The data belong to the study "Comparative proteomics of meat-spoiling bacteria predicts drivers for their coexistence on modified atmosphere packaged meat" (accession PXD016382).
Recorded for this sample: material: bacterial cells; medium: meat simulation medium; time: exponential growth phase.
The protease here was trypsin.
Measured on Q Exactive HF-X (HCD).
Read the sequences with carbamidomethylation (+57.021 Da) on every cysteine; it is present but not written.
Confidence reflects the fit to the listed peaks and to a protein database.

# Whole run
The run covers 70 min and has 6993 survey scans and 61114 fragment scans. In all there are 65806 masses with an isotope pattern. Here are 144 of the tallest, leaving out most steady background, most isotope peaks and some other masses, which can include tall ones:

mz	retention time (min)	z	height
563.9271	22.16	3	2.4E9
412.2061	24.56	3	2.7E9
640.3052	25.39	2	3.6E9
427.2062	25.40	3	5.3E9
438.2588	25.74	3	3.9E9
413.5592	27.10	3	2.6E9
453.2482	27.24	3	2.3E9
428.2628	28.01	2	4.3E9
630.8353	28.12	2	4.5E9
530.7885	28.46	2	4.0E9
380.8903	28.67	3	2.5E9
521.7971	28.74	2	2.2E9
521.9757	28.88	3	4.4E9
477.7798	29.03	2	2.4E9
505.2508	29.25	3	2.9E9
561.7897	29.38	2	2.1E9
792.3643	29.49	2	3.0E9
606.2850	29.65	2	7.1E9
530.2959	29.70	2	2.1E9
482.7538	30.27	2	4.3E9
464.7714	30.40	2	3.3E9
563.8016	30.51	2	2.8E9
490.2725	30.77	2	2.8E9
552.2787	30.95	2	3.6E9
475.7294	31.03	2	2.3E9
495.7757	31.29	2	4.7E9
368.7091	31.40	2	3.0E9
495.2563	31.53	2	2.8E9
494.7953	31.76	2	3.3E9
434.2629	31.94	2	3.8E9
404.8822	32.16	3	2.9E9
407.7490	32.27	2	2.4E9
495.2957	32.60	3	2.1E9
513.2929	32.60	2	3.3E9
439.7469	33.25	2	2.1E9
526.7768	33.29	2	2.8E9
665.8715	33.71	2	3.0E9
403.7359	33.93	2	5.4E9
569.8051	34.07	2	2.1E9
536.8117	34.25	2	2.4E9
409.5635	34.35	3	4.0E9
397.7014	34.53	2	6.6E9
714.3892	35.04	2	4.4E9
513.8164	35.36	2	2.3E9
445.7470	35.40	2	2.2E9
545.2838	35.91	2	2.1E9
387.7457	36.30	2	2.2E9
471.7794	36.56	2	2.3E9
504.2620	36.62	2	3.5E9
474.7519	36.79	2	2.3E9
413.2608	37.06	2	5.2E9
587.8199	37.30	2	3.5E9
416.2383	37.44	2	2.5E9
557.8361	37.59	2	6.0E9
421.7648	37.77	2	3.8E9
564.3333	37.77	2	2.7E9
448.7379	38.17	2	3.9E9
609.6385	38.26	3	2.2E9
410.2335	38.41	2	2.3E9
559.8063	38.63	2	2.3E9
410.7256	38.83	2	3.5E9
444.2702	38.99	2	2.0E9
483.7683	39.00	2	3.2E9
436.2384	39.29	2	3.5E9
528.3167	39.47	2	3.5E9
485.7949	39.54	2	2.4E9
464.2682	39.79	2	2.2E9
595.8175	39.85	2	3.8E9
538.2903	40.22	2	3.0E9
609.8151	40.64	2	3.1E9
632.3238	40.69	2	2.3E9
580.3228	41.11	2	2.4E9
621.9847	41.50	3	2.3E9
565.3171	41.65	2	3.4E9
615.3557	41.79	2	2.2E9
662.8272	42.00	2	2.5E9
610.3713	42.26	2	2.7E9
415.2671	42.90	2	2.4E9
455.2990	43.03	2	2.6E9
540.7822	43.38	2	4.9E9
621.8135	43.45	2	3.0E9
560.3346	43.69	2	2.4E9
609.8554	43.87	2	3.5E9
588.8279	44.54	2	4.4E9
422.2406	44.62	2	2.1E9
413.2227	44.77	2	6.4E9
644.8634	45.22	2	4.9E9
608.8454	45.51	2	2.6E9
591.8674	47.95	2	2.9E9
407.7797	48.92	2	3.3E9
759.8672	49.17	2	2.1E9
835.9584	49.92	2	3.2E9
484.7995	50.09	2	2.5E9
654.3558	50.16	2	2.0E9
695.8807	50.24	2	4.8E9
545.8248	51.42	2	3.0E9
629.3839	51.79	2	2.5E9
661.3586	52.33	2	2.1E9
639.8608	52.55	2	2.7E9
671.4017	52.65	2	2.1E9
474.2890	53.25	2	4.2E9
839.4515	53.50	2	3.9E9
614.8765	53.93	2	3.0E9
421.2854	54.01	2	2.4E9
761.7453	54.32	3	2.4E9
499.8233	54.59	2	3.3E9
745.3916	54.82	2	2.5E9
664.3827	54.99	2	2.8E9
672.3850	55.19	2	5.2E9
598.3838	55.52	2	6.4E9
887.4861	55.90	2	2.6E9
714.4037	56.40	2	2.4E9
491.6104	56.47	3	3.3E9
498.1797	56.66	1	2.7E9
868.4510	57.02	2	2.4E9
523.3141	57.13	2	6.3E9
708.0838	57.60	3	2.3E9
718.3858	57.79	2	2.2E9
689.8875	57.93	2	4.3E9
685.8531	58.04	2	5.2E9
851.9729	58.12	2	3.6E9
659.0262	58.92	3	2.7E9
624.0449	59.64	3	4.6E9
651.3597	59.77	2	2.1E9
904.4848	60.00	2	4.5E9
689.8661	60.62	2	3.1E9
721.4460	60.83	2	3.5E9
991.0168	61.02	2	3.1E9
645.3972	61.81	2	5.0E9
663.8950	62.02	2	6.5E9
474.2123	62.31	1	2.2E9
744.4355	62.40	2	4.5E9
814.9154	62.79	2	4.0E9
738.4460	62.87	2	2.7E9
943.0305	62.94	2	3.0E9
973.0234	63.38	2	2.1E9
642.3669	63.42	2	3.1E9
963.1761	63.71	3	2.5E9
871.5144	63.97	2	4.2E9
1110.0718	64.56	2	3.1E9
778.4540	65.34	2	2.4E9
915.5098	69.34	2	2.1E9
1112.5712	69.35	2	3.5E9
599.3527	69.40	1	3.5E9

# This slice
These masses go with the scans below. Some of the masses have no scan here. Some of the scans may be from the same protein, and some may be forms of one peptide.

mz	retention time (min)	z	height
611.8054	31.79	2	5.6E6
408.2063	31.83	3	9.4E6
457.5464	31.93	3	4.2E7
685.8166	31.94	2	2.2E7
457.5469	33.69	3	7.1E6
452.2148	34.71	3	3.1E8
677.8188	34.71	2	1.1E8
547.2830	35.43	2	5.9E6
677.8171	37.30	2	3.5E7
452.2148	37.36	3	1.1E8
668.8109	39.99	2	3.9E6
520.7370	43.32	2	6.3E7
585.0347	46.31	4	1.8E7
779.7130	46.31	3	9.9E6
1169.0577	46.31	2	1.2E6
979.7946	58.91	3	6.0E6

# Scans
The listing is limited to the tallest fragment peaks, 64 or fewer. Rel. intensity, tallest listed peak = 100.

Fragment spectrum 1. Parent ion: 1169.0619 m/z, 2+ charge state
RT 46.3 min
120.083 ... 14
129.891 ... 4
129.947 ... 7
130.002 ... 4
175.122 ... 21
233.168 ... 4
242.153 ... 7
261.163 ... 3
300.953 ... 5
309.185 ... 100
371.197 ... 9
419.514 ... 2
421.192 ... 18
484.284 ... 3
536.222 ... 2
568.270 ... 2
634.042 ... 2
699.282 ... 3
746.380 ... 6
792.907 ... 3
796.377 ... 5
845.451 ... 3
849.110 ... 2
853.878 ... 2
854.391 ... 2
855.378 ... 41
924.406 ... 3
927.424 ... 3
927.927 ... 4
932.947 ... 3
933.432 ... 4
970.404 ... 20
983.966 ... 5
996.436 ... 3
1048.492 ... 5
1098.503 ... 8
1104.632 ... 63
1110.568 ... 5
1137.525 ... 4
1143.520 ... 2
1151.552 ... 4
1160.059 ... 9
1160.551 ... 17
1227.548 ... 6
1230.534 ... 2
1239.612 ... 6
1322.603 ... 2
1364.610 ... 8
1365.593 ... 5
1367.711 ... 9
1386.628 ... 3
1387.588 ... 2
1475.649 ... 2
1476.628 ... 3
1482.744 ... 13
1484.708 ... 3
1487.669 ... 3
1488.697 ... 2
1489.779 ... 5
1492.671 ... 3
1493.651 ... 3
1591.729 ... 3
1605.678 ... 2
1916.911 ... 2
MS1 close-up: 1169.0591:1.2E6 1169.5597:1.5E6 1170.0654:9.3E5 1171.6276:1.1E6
Match: LQELFDVQHEKN(deam)GVYDMDR (prob. 99%)
From: Formate acetyltransferase (pflB, A0A2R8A076)
What each peak is: 175.12 y1; 421.19 y3; 536.22 y4; 699.28 y5; 855.38 y7; 970.40 y8; 1098.50 y9; 1227.55 y10; 1364.61 y11; 1492.67 y12; 1591.73 y13; 796.38 y13++; 853.88 y14++; 927.42 y15++; 983.97 y16++; 1048.49 y17++; 242.15 b2; 371.20 b3; 484.28 b4; 746.38 b6; 845.45 b7; 1110.57 b9; 1239.61 b10; 1367.71 b11; 1482.74 b12; 1916.91 b16; 1475.65 y12-NH3; 1160.06 precursor-H2O++; 1160.55 precursor-NH3++; 233.17 internal LF-CO; 261.16 internal LF; 120.08 immonium F; 927.93 y15++ M+1

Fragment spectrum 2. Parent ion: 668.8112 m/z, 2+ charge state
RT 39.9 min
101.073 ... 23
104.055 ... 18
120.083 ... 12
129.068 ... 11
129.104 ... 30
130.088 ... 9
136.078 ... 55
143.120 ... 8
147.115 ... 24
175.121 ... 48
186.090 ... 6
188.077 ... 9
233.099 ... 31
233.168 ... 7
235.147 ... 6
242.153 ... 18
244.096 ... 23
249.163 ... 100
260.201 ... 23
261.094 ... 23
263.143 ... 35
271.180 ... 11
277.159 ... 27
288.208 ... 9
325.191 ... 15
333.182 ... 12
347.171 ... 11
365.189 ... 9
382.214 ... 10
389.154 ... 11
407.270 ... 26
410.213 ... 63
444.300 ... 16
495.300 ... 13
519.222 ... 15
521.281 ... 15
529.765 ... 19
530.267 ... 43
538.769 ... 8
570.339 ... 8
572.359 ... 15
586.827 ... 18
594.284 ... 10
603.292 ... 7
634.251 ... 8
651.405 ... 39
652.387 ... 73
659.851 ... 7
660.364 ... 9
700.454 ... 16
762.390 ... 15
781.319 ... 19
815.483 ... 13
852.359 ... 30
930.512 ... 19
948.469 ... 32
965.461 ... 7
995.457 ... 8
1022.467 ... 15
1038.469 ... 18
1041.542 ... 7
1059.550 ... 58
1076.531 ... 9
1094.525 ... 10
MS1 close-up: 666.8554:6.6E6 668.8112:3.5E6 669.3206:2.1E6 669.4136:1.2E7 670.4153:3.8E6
Match: MEQWN(-nh3)GFKGEK (prob. 70%)
From: Formate acetyltransferase (pflB, A0A2R8A076), if the peptide is right
What each peak is: 147.12 y1; 333.18 y3; 762.39 y7; 948.47 y8; 1076.53 y9; 538.77 y9++; 603.29 y10++; 261.09 b2; 389.15 b3; 129.10 y1-H2O; 130.09 y1-NH3; 529.77 y9-H2O++; 594.28 y10-H2O++; 233.10 a2; 101.07 immonium Q; 104.06 immonium M; 120.08 immonium F

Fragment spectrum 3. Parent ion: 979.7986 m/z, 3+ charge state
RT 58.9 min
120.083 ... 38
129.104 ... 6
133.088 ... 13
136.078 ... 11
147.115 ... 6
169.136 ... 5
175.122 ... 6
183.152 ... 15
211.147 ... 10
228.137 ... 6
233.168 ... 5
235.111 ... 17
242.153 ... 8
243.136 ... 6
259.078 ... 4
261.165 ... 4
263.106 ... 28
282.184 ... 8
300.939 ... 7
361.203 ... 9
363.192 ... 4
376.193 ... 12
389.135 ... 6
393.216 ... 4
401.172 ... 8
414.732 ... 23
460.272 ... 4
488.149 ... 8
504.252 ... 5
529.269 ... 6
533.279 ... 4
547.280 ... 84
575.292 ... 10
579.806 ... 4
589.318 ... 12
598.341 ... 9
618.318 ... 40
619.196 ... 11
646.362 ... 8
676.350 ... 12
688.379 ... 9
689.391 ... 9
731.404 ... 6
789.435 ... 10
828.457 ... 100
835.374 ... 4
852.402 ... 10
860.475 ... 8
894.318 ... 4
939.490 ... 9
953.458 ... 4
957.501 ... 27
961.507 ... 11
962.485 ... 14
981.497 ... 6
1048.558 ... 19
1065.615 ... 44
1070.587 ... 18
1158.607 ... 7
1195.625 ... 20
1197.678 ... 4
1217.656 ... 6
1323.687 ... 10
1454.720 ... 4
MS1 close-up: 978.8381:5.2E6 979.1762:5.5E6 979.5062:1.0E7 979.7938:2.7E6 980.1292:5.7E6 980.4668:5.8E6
Match: DFIQANYTEYTGDDSFLEPIAPSTDK (prob. 99%)
From: Formate acetyltransferase (pflB, A0A2R8A076)
What each peak is: 147.12 y1; 363.19 y3; 547.28 y5; 618.32 y6; 731.40 y7; 828.46 y8; 414.73 y8++; 957.50 y9; 1070.59 y10; 1217.66 y11; 263.11 b2; 376.19 b3; 504.25 b4; 575.29 b5; 852.40 b7; 953.46 b8; 129.10 y1-H2O; 529.27 y5-H2O; 939.49 y9-H2O; 835.37 b7-NH3; 235.11 a2; 183.15 internal PI-CO; 211.15 internal PI; 233.17 internal FI-CO; 242.15 internal IQ; 243.14 internal LE; 261.17 internal FI; 282.18 internal PIA; 389.14 internal TGDD; 401.17 internal PSTD; 120.08 immonium F; 136.08 immonium Y

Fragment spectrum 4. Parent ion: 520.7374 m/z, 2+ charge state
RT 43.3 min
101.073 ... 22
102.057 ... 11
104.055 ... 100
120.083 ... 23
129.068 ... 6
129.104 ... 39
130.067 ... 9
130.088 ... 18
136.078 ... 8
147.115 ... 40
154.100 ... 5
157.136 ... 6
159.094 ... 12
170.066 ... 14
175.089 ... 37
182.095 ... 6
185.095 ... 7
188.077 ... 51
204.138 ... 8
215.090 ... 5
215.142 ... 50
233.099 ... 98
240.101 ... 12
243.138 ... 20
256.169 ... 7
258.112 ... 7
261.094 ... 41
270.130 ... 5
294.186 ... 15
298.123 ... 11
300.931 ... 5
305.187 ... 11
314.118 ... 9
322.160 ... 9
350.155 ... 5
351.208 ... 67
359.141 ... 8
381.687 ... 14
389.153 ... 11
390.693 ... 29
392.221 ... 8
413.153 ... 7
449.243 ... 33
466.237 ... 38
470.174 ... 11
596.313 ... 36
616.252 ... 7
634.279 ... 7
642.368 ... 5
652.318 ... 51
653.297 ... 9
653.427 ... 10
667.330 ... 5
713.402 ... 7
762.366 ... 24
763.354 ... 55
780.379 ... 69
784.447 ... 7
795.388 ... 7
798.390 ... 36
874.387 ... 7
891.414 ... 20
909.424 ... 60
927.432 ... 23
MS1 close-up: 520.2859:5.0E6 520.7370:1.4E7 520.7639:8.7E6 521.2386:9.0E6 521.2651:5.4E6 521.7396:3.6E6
Match: MEQWN(deam)GFK (prob. 99%)
From: Formate acetyltransferase (pflB, A0A2R8A076)
What each peak is: 147.12 y1; 294.19 y2; 351.21 y3; 466.24 y4; 652.32 y5; 780.38 y6; 390.69 y6++; 909.42 y7; 261.09 b2; 389.15 b3; 129.10 y1-H2O; 130.09 y1-NH3; 763.35 y6-NH3; 891.41 y7-H2O; 233.10 a2; 240.10 internal EQ-H2O; 258.11 internal EQ; 359.14 internal WN(deam)G; 101.07 immonium Q; 102.06 immonium E; 104.06 immonium M; 120.08 immonium F; 159.09 immonium W

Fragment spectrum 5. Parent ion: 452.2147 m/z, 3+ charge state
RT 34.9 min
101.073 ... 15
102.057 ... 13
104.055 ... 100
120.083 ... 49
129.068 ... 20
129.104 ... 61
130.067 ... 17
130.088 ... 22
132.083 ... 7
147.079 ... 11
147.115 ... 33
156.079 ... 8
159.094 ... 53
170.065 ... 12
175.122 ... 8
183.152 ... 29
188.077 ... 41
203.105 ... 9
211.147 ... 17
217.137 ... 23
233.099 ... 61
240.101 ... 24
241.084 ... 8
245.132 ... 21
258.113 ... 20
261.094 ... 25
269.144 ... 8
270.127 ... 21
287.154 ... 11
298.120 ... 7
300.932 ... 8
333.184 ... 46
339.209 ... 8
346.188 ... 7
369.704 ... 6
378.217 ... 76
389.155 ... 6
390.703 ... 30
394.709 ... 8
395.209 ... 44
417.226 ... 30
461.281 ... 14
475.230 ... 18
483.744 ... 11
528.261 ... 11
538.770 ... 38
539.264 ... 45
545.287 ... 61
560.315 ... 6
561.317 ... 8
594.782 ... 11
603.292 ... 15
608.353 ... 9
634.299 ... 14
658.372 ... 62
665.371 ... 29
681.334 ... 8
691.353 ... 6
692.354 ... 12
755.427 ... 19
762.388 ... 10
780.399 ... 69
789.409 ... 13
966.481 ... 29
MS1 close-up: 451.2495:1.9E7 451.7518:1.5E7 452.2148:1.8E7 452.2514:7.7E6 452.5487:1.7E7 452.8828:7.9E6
Against scan 4, the neutral mass is about 314.16 Da heavier. Recurring here: scan 4's b2, b3 and y1. Shifted by that mass: that scan's y2 to 608.35 (y5 here), y3 to 665.37 (y6 here), y4 to 780.40 (y7 here), y5 to 966.48 (y8 here).
Match: MEQWN(deam)GFKGEK (prob. 99%)
From: Formate acetyltransferase (pflB, A0A2R8A076)
What each peak is: 147.12 y1; 333.18 y3; 461.28 y4; 608.35 y5; 665.37 y6; 780.40 y7; 390.70 y7++; 966.48 y8; 483.74 y8++; 261.09 b2; 389.16 b3; 129.10 y1-H2O; 130.09 y1-NH3; 762.39 y7-H2O; 475.23 y8-NH3++; 538.77 y9-H2O++; 539.26 y9-NH3++; 603.29 y10-H2O++; 233.10 a2; 240.10 internal EQ-H2O; 258.11 internal EQ; 101.07 immonium Q; 102.06 immonium E; 104.06 immonium M; 120.08 immonium F; 159.09 immonium W

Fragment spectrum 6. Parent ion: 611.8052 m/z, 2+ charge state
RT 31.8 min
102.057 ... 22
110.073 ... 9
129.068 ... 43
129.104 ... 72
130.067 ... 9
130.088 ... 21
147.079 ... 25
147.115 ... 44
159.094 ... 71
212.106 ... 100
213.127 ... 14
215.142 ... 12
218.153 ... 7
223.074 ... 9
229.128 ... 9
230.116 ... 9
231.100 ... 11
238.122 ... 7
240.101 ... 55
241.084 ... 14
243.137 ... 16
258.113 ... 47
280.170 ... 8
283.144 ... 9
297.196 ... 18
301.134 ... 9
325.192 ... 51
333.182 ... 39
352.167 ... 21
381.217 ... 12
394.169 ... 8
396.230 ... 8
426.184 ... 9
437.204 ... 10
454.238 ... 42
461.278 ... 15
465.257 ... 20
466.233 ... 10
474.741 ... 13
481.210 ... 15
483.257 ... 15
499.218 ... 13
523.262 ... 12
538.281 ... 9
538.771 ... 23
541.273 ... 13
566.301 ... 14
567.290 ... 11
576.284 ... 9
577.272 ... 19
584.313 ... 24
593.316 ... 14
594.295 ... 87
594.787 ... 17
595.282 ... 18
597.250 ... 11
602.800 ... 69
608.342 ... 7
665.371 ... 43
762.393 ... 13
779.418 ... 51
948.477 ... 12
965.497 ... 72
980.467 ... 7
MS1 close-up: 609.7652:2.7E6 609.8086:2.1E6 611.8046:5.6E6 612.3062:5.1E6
Relative to scan 5, the neutral mass is about 132.03 Da lighter. Shared peaks include scan 5's y1, y3, y4 and y6.
Match: EQWNGFKGEK (prob. 99%)
From: Formate acetyltransferase (pflB, A0A2R8A076)
What each peak is: 147.12 y1; 333.18 y3; 461.28 y4; 665.37 y6; 779.42 y7; 965.50 y8; 483.26 y8++; 258.11 b2; 129.10 y1-H2O; 130.09 y1-NH3; 762.39 y7-NH3; 948.48 y8-NH3; 474.74 y8-NH3++; 538.28 y9-H2O++; 538.77 y9-NH3++; 240.10 b2-H2O; 241.08 b2-NH3; 426.18 b3-H2O; 597.25 b5-H2O; 437.20 b7-NH3++; 102.06 a1; 230.12 a2; 602.80 precursor-H2O++; 301.13 internal WN; 159.09 immonium W

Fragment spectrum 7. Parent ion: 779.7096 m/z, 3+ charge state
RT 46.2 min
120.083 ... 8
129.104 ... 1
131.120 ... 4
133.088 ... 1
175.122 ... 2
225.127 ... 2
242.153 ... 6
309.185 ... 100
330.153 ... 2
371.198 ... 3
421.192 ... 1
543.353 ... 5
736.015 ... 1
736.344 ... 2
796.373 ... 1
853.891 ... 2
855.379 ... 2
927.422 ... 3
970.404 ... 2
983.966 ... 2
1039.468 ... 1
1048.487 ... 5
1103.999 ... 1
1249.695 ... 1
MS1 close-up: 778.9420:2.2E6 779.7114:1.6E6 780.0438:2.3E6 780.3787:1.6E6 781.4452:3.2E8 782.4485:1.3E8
The same neutral mass as scan 1, at another charge and at about the same time. Shared peaks include that scan's y3, y7, y8, y13++, y14++, y15++, y16++ and y17++.
Match: LQELFDVQHEKN(deam)GVYDMDR (prob. 98%)
From: Formate acetyltransferase (pflB, A0A2R8A076)
What each peak is: 175.12 y1; 421.19 y3; 855.38 y7; 970.40 y8; 796.37 y13++; 853.89 y14++; 927.42 y15++; 983.97 y16++; 1048.49 y17++; 242.15 b2; 371.20 b3; 1104.00 y18-NH3++; 225.13 b2-NH3; 120.08 immonium F

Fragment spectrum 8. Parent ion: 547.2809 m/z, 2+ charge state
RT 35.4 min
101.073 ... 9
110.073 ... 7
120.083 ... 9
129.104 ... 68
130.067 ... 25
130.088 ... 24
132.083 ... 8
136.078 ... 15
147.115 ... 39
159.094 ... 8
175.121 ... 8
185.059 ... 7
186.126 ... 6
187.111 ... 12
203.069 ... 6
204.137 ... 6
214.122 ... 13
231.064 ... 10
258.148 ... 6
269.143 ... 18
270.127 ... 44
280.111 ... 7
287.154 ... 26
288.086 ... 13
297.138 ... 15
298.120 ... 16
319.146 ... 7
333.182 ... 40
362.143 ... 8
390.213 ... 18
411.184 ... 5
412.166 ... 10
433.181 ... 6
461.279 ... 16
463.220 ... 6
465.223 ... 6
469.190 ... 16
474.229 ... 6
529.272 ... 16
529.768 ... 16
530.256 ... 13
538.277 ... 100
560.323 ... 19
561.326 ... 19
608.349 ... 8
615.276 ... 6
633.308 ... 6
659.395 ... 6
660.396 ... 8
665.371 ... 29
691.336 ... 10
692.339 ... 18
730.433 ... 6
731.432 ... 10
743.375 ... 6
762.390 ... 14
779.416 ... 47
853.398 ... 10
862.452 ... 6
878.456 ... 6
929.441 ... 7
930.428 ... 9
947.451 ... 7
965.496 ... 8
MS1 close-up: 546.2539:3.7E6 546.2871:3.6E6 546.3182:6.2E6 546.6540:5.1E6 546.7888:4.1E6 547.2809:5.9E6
Relative to scan 6, the neutral mass is about 129.05 Da lighter. Shared peaks include that scan's y1, y3, y4, y6, y7 and y8.
Match: QWNGFKGEK (prob. 99%)
From: Formate acetyltransferase (pflB, A0A2R8A076)
What each peak is: 147.12 y1; 333.18 y3; 461.28 y4; 608.35 y5; 665.37 y6; 779.42 y7; 390.21 y7++; 965.50 y8; 947.45 b8; 474.23 b8++; 129.10 y1-H2O; 130.09 y1-NH3; 258.15 y2-H2O; 762.39 y7-NH3; 297.14 b2-H2O; 298.12 b2-NH3; 411.18 b3-H2O; 412.17 b3-NH3; 469.19 b4-NH3; 615.28 b5-H2O; 743.38 b6-H2O; 929.44 b8-H2O; 930.43 b8-NH3; 465.22 b8-H2O++; 101.07 a1; 287.15 a2; 538.28 precursor-H2O++; 186.13 internal KG; 319.15 internal NGF; 120.08 immonium F; 159.09 immonium W
Another precursor seems to contribute: DVM(ox)AVGISQR (2+), giving 175.12 y1; 362.14 b3; 433.18 b4; 560.32 y5; 659.40 y6; 730.43 y7

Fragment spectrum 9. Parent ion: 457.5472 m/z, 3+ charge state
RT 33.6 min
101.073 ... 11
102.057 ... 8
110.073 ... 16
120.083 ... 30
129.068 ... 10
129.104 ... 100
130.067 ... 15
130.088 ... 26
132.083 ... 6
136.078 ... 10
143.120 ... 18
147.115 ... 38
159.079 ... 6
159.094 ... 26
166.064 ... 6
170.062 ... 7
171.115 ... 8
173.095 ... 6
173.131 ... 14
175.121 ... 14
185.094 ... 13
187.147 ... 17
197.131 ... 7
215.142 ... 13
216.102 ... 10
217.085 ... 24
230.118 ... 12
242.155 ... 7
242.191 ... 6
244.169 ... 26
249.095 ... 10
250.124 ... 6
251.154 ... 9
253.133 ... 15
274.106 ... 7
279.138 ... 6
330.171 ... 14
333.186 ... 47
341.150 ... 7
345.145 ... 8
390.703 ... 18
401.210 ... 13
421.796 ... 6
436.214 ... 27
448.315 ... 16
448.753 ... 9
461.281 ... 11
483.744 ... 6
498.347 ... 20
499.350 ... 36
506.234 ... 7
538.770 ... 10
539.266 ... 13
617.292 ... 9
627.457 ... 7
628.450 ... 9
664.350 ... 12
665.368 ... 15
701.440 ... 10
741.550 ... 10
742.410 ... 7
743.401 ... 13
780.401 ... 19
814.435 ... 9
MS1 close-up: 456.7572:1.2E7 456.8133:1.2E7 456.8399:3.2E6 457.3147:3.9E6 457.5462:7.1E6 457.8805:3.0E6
Against scan 5, this peptide measures about 16.00 Da heavier. Shared peaks include scan 5's y1, y4, y6, y7, y7++ and y8++.
Match: M(ox)EQWN(deam)GFKGEK (prob. 60%)
From: Formate acetyltransferase (pflB, A0A2R8A076), if the peptide is right
What each peak is: 147.12 y1; 461.28 y4; 665.37 y6; 333.19 y6++; 780.40 y7; 390.70 y7++; 483.74 y8++; 129.10 y1-H2O; 130.09 y1-NH3; 538.77 y9-H2O++; 539.27 y9-NH3++; 341.15 b3-CH4SO; 249.10 a2; 436.21 precursor-CH4SO+++; 101.07 immonium Q; 102.06 immonium E; 120.08 immonium F; 159.09 immonium W

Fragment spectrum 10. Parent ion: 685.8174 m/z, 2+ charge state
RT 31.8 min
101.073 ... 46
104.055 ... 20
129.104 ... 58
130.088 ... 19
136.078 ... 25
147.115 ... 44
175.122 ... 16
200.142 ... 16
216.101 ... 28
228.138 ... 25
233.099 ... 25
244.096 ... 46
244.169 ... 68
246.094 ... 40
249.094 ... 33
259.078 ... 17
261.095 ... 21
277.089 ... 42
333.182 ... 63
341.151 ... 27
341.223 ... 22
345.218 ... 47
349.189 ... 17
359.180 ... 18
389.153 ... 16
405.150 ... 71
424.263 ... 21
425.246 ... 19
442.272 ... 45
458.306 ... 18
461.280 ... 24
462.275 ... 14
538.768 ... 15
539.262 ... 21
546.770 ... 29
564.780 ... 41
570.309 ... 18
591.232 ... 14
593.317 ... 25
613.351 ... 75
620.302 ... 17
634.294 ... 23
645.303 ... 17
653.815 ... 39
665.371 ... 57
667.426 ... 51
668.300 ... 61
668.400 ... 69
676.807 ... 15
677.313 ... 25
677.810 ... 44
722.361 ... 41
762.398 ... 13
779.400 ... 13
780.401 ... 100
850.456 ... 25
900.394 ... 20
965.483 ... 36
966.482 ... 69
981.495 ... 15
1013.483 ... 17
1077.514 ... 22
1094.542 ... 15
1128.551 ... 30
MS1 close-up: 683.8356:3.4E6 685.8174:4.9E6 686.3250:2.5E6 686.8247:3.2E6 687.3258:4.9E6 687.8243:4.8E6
Relative to scan 5, this peptide measures about 16.00 Da heavier. The peaks in common include that scan's y1, y3, y4, y6, y7 and y8. Shifted by that mass: scan 5's b2 to 277.09, b3 to 405.15.
Match: M(ox)EQWN(deam)GFKGEK (prob. 99%)
From: Formate acetyltransferase (pflB, A0A2R8A076)
What each peak is: 147.12 y1; 333.18 y3; 461.28 y4; 665.37 y6; 780.40 y7; 966.48 y8; 1094.54 y9; 277.09 b2; 405.15 b3; 591.23 b4; 129.10 y1-H2O; 130.09 y1-NH3; 1077.51 y9-NH3; 538.77 y9-H2O++; 539.26 y9-NH3++; 259.08 b2-H2O; 341.15 b3-CH4SO; 249.09 a2; 653.82 precursor-CH4SO++; 676.81 precursor-H2O++; 101.07 immonium Q; 104.06 immonium M; 677.31 precursor-H2O++ M+1

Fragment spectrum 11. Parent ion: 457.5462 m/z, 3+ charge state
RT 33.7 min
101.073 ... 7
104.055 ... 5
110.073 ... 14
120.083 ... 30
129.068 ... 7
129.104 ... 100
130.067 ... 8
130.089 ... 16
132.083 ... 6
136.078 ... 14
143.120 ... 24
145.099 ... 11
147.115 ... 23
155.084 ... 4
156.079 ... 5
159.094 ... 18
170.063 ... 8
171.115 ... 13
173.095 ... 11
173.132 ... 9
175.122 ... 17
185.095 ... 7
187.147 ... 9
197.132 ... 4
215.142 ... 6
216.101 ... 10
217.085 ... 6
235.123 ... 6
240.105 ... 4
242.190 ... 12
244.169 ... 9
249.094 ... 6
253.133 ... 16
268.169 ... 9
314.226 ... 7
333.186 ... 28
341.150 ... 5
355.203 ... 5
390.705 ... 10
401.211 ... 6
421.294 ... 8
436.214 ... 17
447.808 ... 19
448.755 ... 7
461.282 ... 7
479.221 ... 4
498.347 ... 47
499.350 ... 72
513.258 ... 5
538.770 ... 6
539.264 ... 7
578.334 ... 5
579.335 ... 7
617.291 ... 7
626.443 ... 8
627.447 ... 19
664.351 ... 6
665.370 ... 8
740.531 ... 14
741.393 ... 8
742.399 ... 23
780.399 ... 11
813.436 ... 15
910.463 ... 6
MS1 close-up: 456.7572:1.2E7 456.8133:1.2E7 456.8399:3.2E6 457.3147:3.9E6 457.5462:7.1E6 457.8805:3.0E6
Match: M(ox)EQWN(deam)GFKGEK (prob. 30%); or MEQW(ox)N(deam)GFKGEK (prob. 15%)
These differ only in where the modification sits.
From: Formate acetyltransferase (pflB, A0A2R8A076), if the peptide is right
What each peak is (first sequence): 147.12 y1; 461.28 y4; 665.37 y6; 333.19 y6++; 780.40 y7; 390.71 y7++; 129.10 y1-H2O; 130.09 y1-NH3; 538.77 y9-H2O++; 539.26 y9-NH3++; 341.15 b3-CH4SO; 249.09 a2; 436.21 precursor-CH4SO+++; 101.07 immonium Q; 104.06 immonium M; 120.08 immonium F; 159.09 immonium W

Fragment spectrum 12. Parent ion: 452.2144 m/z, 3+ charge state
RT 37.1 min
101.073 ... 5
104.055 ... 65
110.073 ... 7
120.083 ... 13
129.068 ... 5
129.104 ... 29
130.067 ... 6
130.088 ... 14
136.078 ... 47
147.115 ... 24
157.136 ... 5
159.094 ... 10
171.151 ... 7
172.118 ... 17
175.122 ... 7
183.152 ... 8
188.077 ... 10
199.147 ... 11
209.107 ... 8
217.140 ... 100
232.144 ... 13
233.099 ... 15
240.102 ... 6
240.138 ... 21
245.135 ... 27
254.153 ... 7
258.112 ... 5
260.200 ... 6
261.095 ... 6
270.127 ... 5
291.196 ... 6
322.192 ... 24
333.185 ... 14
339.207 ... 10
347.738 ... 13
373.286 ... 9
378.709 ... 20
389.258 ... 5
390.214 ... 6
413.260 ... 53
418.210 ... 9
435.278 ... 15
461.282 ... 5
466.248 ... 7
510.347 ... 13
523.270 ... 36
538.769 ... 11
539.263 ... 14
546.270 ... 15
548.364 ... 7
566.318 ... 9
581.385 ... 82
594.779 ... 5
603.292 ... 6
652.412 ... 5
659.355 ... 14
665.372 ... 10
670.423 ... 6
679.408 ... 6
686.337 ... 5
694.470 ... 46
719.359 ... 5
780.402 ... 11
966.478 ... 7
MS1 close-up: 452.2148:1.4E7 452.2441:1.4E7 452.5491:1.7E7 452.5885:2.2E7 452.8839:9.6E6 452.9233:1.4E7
The same precursor as scan 5, but 2 min later. Shared peaks include scan 5's b2, y1, y3, y4, y6, y7 and y8.
Match: MEQWN(deam)GFKGEK (prob. 90%)
From: Formate acetyltransferase (pflB, A0A2R8A076)
What each peak is: 147.12 y1; 333.19 y3; 461.28 y4; 665.37 y6; 780.40 y7; 966.48 y8; 261.10 b2; 129.10 y1-H2O; 130.09 y1-NH3; 538.77 y9-H2O++; 539.26 y9-NH3++; 603.29 y10-H2O++; 233.10 a2; 101.07 immonium Q; 104.06 immonium M; 120.08 immonium F; 159.09 immonium W

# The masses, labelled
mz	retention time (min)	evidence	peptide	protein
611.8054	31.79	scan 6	EQWNGFKGEK	pflB
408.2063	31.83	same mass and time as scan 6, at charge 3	EQWNGFKGEK	pflB
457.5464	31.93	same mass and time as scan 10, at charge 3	M(ox)EQWN(deam)GFKGEK	pflB
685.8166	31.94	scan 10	M(ox)EQWN(deam)GFKGEK	pflB
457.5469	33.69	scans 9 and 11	M(ox)EQWN(deam)GFKGEK (uncertain)	pflB, if the peptide is right
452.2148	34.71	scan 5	MEQWN(deam)GFKGEK	pflB
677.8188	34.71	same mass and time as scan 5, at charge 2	MEQWN(deam)GFKGEK	pflB
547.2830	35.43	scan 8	QWNGFKGEK	pflB
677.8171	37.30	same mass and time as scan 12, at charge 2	MEQWN(deam)GFKGEK	pflB
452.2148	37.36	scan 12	MEQWN(deam)GFKGEK	pflB
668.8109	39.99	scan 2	MEQWN(-nh3)GFKGEK (uncertain)	pflB, if the peptide is right
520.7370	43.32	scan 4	MEQWN(deam)GFK	pflB
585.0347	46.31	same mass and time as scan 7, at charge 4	LQELFDVQHEKN(deam)GVYDMDR	pflB
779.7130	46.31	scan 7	LQELFDVQHEKN(deam)GVYDMDR	pflB
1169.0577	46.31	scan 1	LQELFDVQHEKN(deam)GVYDMDR	pflB
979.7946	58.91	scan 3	DFIQANYTEYTGDDSFLEPIAPSTDK	pflB

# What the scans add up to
- Scans 1, 3, 4, 5, 6, 7, 8, 10 and 12: 6 peptides of Formate acetyltransferase (pflB, A0A2R8A076). These scans cover residues 1-11, 20-45 and 50-68 of its 748 residues. Scans 2, 9 and 11 may belong here too.